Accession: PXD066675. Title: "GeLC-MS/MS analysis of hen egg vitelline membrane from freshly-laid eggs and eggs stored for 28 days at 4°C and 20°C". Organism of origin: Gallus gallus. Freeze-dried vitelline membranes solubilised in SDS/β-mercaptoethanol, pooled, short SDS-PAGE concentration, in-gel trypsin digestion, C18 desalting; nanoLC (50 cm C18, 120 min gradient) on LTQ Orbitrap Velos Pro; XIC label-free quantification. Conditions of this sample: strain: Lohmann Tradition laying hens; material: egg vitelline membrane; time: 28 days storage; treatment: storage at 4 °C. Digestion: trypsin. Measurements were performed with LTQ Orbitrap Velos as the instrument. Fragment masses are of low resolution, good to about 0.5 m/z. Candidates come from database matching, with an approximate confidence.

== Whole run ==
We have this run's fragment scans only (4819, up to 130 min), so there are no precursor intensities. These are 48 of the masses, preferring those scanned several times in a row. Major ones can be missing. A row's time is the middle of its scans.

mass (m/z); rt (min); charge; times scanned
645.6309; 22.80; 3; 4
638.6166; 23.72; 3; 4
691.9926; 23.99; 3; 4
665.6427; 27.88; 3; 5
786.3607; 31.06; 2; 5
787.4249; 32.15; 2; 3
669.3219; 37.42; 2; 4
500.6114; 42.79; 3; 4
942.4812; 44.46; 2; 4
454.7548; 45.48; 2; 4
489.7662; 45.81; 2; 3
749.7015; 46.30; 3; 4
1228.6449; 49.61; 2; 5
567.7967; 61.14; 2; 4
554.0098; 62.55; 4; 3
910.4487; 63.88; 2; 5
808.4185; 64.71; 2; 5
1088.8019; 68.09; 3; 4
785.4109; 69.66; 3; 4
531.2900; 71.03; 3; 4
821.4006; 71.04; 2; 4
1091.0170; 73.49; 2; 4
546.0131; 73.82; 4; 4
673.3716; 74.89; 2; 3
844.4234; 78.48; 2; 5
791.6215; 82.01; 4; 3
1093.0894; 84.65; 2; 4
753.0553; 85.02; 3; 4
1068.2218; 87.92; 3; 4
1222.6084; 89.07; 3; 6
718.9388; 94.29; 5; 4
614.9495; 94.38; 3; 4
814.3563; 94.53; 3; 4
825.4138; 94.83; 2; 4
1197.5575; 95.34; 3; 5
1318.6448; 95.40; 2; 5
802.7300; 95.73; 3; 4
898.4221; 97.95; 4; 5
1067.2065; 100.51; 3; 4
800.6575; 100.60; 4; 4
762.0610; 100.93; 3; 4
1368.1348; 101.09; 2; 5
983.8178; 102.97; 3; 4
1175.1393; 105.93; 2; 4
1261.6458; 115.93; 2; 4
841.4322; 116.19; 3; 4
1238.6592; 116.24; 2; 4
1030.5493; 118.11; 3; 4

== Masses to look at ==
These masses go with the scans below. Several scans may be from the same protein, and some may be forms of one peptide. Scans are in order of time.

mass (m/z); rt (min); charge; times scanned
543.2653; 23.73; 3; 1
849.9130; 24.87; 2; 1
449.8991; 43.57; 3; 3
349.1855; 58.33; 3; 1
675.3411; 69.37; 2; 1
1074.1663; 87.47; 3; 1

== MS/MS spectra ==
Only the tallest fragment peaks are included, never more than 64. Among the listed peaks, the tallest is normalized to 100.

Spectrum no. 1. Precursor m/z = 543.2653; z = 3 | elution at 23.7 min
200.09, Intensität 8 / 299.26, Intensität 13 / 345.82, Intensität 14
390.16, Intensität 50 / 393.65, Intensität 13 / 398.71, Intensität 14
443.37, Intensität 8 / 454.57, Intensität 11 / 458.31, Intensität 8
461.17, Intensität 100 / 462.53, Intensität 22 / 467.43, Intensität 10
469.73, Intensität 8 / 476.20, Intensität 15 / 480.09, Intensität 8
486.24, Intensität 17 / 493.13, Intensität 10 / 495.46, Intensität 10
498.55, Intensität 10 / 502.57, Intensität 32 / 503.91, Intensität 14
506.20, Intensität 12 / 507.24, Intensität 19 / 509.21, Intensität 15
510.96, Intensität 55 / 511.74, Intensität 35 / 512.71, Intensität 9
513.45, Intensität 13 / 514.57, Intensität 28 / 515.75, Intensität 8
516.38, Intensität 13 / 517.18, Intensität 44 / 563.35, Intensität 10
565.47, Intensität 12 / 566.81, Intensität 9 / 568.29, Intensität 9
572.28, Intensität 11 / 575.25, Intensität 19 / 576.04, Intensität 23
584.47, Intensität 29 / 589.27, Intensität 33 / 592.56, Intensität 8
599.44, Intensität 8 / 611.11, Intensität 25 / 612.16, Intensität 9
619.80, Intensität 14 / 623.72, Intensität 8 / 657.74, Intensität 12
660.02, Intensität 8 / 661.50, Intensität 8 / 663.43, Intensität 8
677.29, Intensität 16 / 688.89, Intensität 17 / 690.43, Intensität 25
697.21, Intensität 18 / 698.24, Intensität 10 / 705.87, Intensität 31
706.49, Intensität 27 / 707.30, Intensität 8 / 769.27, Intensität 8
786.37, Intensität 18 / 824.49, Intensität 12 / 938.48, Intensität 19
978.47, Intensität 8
Peptide: AKFESNFNTQATNR (near certain, 99%)
Source protein: Lysozyme C (LYZ, P00698)
Fragment ions: 200.09 [b2], 345.82 [y6^2+], 390.16 [y3], 461.17 [y4], 469.73 [b8^2+], 476.20 [b4 or y8^2+], 563.35 [b5], 572.28 [y5-NH3], 575.25 [b10-H2O^2+], 584.47 [b10^2+], 589.27 [y5], 619.80 [b11^2+], 661.50 [b12-H2O^2+], 677.29 [b6], 690.43 [y6], 705.87 [y12-H2O^2+], 824.49 [b7], 938.48 [b8]

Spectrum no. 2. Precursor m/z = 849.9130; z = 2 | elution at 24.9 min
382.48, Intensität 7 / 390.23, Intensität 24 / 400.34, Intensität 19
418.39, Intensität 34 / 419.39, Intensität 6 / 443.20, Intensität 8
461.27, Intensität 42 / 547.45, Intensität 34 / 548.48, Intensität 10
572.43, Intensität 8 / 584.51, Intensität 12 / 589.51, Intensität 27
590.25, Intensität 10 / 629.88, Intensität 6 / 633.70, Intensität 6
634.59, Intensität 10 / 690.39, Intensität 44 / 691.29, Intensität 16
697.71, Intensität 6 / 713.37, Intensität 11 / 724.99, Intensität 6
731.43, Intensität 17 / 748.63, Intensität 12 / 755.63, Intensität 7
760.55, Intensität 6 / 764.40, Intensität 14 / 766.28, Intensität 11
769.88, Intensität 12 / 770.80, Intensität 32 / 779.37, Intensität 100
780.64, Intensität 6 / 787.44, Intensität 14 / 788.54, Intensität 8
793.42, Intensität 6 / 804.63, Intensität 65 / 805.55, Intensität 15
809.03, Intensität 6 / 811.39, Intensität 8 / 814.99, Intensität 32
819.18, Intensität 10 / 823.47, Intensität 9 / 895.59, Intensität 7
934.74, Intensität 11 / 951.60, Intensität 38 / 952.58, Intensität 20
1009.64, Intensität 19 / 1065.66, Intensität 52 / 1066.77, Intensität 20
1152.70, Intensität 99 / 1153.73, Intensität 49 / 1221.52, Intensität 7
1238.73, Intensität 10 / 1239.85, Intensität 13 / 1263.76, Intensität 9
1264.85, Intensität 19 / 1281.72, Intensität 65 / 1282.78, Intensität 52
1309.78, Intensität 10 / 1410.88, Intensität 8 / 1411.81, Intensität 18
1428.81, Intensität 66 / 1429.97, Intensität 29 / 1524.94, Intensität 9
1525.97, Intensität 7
Compared with scan 1, this peptide measures about 71.04 Da heavier. Shared peaks include that scan's y3, y4, y5 and y6. Shifted by that mass: scan 1's b5 to 634.59 (b6 here), b6 to 748.63 (b7 here), b7 to 895.59 (b8 here), b8 to 1009.64 (b9 here).
Peptide: AAKFESNFNTQATNR (near certain, 99%)
Source protein: Lysozyme C (LYZ, P00698)
Fragment ions: 390.23 [y3], 400.34 [b4-H2O], 418.39 [b4], 419.39 [b4 isotope], 461.27 [y4], 547.45 [b5], 548.48 [b5 isotope], 572.43 [y5-NH3], 589.51 [y5], 634.59 [b6], 690.39 [y6], 691.29 [y6 isotope], 731.43 [b7-NH3], 748.63 [b7], 779.37 [y13^2+], 787.44 [y7-NH3], 788.54 [y7-NH3 isotope], 804.63 [y7], 805.55 [y7 isotope], 895.59 [b8], 951.60 [y8], 952.58 [y8 isotope], 1009.64 [b9], 1065.66 [y9], 1066.77 [y9 isotope], 1152.70 [y10], 1153.73 [y10 isotope], 1238.73 [b11], 1263.76 [y11-H2O], 1281.72 [y11], 1282.78 [y11 isotope], 1309.78 [b12], 1411.81 [y12-NH3], 1428.81 [y12], 1429.97 [y12 isotope], 1524.94 [b14], 1525.97 [b14 isotope]

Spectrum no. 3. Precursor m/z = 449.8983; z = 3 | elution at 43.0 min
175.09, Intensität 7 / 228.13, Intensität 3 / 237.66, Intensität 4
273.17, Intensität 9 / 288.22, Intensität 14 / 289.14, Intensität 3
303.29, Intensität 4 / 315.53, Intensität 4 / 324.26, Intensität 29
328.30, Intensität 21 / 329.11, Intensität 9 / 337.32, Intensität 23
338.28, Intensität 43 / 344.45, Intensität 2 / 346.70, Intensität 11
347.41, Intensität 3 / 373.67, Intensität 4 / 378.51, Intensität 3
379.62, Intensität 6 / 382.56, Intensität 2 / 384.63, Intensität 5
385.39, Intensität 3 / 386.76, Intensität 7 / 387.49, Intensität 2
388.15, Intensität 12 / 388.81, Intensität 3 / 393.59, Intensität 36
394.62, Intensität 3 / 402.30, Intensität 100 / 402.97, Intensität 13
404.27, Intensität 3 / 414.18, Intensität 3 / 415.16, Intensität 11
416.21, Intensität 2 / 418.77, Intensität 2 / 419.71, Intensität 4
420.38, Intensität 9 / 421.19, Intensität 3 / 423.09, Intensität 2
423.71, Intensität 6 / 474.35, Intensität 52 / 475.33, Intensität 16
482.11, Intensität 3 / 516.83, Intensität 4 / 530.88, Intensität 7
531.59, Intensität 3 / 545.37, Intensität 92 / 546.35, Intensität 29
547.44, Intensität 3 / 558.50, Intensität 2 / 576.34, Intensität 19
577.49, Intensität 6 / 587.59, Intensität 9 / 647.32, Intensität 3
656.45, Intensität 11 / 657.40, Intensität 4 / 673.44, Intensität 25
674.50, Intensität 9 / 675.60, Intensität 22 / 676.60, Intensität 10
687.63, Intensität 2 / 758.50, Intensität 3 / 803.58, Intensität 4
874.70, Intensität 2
Peptide: C(+71.04)KGTDVQAWIR (likely, 75%)
Source protein: Lysozyme C (LYZ, P00698), if the peptide is right
Fragment ions: 175.09 [y1], 273.17 [y4^2+], 288.22 [y2], 303.29 [b2], 337.32 [y5^2+], 338.28 [b6^2+], 386.76 [y6^2+], 402.30 [b7^2+], 474.35 [y3], 475.33 [y3 isotope], 530.88 [b9^2+], 545.37 [y4], 546.35 [y4 isotope], 576.34 [b5], 577.49 [b5 isotope], 587.59 [y10^2+ or b10^2+], 656.45 [y5-NH3], 673.44 [y5], 674.50 [y5 isotope]

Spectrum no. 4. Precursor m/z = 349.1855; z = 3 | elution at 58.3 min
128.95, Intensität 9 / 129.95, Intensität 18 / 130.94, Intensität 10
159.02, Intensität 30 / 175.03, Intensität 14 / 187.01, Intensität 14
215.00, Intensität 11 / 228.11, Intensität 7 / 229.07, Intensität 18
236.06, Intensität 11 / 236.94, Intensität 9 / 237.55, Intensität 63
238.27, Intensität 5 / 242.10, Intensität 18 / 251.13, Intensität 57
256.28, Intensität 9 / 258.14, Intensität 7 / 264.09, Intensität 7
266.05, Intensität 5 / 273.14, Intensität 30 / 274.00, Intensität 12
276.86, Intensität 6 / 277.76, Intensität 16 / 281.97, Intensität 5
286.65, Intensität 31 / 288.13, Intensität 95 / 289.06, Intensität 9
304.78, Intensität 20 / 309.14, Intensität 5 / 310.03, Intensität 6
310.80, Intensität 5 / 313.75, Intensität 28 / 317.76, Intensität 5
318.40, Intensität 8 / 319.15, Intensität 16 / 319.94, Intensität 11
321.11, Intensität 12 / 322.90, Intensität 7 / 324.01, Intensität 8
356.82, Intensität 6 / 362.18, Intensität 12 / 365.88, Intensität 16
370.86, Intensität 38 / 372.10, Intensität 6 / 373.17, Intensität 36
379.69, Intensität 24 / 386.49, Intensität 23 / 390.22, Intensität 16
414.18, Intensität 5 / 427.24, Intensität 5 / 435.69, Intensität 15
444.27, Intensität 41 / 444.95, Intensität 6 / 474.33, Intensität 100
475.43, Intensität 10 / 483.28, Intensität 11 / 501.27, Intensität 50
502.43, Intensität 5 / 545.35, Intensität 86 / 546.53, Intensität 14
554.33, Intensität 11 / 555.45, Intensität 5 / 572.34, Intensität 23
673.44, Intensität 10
Peptide: GTDVQAWIR (near certain, 99%)
Source protein: Lysozyme C (LYZ, P00698)
Fragment ions: 175.03 [y1], 242.10 [b5-H2O^2+], 251.13 [b5^2+], 273.14 [y4^2+], 277.76 [b6-H2O^2+], 286.65 [b6^2+], 288.13 [y2], 370.86 [b7-H2O^2+], 373.17 [b4], 379.69 [b7^2+], 427.24 [b8-H2O^2+], 444.27 [y7^2+], 474.33 [y3], 475.43 [y3 isotope], 483.28 [b5-H2O], 501.27 [b5], 502.43 [b5 isotope], 545.35 [y4], 546.53 [y4 isotope], 554.33 [b6-H2O], 555.45 [b6-H2O isotope], 572.34 [b6], 673.44 [y5]

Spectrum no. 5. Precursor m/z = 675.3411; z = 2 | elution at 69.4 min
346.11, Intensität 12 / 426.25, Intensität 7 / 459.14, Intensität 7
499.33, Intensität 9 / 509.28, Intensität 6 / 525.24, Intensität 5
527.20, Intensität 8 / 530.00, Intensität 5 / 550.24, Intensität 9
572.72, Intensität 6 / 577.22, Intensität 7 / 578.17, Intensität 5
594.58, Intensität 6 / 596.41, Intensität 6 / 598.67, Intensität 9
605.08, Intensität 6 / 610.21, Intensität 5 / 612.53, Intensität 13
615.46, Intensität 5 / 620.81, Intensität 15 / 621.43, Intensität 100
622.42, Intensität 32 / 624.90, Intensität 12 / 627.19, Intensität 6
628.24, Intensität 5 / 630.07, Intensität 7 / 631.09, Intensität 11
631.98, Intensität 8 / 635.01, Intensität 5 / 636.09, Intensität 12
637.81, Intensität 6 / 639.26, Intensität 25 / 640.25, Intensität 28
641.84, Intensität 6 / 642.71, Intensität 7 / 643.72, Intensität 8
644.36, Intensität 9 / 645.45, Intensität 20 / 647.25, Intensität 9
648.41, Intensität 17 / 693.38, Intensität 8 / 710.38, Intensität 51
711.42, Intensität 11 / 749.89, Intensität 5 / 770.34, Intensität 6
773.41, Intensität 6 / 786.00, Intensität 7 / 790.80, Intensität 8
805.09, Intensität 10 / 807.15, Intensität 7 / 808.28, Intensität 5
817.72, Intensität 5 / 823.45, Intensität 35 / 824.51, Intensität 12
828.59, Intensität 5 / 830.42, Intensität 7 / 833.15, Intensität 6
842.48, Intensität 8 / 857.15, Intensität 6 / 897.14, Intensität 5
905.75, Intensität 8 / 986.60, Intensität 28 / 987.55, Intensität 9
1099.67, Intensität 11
Peptide: YSIYIANYASGK (near certain, 99%)
Source protein: Cartilage acidic protein 1 (CRTAC1, A0A8V0ZUR4)
Fragment ions: 346.11 [b3-H2O], 499.33 [a4], 509.28 [b4-H2O], 525.24 [y5], 527.20 [b4], 550.24 [y10^2+], 639.26 [y6], 640.25 [b5], 710.38 [y7], 823.45 [y8], 824.51 [y8 isotope], 986.60 [y9], 987.55 [y9 isotope], 1099.67 [y10]

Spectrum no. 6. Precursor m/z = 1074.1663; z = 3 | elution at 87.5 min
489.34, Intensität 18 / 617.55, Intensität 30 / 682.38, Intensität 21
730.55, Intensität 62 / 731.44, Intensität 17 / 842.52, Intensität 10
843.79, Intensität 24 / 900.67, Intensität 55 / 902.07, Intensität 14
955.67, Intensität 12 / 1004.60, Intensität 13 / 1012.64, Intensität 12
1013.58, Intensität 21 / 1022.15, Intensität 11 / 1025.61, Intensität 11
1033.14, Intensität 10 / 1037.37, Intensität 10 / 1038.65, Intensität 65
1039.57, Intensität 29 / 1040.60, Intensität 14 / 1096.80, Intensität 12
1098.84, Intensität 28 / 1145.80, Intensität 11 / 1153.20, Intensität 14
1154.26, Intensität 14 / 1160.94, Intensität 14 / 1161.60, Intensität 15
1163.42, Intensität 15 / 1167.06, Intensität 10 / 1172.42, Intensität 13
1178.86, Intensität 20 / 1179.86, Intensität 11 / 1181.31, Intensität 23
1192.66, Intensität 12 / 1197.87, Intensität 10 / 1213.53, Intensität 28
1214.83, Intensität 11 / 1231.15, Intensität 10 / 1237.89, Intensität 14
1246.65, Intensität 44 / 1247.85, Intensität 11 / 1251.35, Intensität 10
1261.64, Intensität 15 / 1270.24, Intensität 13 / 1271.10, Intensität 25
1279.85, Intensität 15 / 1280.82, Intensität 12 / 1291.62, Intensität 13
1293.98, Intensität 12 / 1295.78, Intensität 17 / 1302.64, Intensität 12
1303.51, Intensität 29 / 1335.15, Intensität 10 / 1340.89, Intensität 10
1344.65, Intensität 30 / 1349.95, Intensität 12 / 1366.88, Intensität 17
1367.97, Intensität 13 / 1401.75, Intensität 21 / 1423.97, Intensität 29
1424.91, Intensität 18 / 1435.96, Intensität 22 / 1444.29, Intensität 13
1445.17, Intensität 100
Peptide: (+57.02)-FESNFNTQATNRNTDGSTDYGILQINSR (toss-up, 60%); FE(+57.02)SNFNTQATNRNTDGSTDYGILQINSR (long shot, 15%)
Localization is not certain.
Source protein: Lysozyme C (LYZ, P00698), if the peptide is right
Fragment ions (first sequence): 489.34 [y4], 617.55 [y5], 682.38 [b5], 730.55 [y6], 731.44 [y6 isotope], 843.79 [y7], 900.67 [y8], 955.67 [y17^2+], 1012.64 [y18^2+], 1022.15 [b18^2+], 1025.61 [b8], 1096.80 [b9], 1098.84 [y20^2+], 1178.86 [y10], 1179.86 [y10 isotope], 1197.87 [b10], 1213.53 [y22^2+], 1270.24 [y23^2+], 1279.85 [y11], 1280.82 [y11 isotope], 1302.64 [b23^2+], 1366.88 [y12 or b24^2+], 1423.97 [y13], 1424.91 [y13 isotope], 1444.29 [y26^2+]

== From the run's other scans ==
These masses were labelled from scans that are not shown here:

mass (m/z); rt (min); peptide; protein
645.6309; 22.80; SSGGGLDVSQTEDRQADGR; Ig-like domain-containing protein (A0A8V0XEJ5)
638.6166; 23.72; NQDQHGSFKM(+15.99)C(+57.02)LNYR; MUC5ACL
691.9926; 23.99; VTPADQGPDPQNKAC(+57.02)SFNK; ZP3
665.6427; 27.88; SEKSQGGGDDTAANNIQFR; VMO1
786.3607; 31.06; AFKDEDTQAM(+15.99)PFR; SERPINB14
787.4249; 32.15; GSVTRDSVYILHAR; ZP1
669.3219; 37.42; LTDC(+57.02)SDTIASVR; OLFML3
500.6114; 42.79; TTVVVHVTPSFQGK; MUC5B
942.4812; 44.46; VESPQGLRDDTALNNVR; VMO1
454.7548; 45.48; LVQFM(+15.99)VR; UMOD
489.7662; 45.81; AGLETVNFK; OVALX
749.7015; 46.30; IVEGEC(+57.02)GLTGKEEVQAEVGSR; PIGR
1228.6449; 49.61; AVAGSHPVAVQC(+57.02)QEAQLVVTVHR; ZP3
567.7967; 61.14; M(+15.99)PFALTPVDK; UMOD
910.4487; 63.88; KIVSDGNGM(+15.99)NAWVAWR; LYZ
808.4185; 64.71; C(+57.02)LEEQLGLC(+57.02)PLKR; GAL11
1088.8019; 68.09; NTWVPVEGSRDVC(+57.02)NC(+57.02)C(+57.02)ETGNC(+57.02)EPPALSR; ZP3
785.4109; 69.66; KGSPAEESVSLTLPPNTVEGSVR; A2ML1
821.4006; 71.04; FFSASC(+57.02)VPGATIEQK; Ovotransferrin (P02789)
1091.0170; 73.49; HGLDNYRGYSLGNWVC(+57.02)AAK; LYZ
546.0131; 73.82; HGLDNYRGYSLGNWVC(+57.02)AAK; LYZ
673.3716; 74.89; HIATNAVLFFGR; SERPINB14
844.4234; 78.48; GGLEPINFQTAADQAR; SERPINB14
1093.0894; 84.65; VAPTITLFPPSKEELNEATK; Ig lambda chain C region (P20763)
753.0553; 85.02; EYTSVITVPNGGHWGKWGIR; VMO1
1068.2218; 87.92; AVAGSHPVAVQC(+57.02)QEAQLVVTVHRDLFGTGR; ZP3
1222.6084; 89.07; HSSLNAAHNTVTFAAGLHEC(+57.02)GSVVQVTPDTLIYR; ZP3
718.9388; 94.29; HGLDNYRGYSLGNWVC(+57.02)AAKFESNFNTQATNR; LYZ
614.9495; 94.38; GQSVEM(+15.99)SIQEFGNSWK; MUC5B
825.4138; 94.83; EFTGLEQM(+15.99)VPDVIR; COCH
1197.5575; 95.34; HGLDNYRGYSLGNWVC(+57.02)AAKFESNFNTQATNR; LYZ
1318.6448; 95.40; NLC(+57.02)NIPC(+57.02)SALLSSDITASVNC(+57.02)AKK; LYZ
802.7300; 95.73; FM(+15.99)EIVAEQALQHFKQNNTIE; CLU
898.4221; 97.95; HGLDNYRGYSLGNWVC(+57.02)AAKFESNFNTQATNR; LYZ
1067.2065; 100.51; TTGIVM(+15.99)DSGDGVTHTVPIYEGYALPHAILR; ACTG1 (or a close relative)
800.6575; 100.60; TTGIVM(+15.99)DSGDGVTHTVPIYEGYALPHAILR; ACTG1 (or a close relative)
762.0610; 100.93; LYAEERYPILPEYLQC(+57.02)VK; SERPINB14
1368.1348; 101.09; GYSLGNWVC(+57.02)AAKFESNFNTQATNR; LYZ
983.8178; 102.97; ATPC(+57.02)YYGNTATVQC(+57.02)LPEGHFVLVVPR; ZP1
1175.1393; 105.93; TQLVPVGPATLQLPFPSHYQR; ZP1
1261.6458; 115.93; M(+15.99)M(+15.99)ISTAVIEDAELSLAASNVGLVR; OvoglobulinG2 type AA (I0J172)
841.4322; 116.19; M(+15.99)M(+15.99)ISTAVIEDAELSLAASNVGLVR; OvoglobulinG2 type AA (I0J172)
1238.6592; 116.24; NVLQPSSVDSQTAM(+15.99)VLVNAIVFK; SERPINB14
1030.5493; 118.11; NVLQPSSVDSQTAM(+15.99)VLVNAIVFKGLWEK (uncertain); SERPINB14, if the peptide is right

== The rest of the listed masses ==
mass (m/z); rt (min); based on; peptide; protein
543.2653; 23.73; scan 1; AKFESNFNTQATNR; LYZ
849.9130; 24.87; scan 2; AAKFESNFNTQATNR; LYZ
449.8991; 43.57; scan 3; C(+71.04)KGTDVQAWIR (uncertain); LYZ, if the peptide is right
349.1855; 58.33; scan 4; GTDVQAWIR; LYZ
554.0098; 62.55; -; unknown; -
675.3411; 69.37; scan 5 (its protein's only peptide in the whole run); YSIYIANYASGK; CRTAC1 (rests on one peptide)
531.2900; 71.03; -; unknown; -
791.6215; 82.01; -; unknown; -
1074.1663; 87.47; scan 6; (+57.02)-FESNFNTQATNRNTDGSTDYGILQINSR (uncertain); LYZ, if the peptide is right
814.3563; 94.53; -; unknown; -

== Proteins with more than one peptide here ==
- Scans 1, 2 and 4: 3 peptides of Lysozyme C (LYZ, P00698). These scans cover residues 49-63 and 135-143 of its 147 residues. Scans 3 and 6 may belong here too.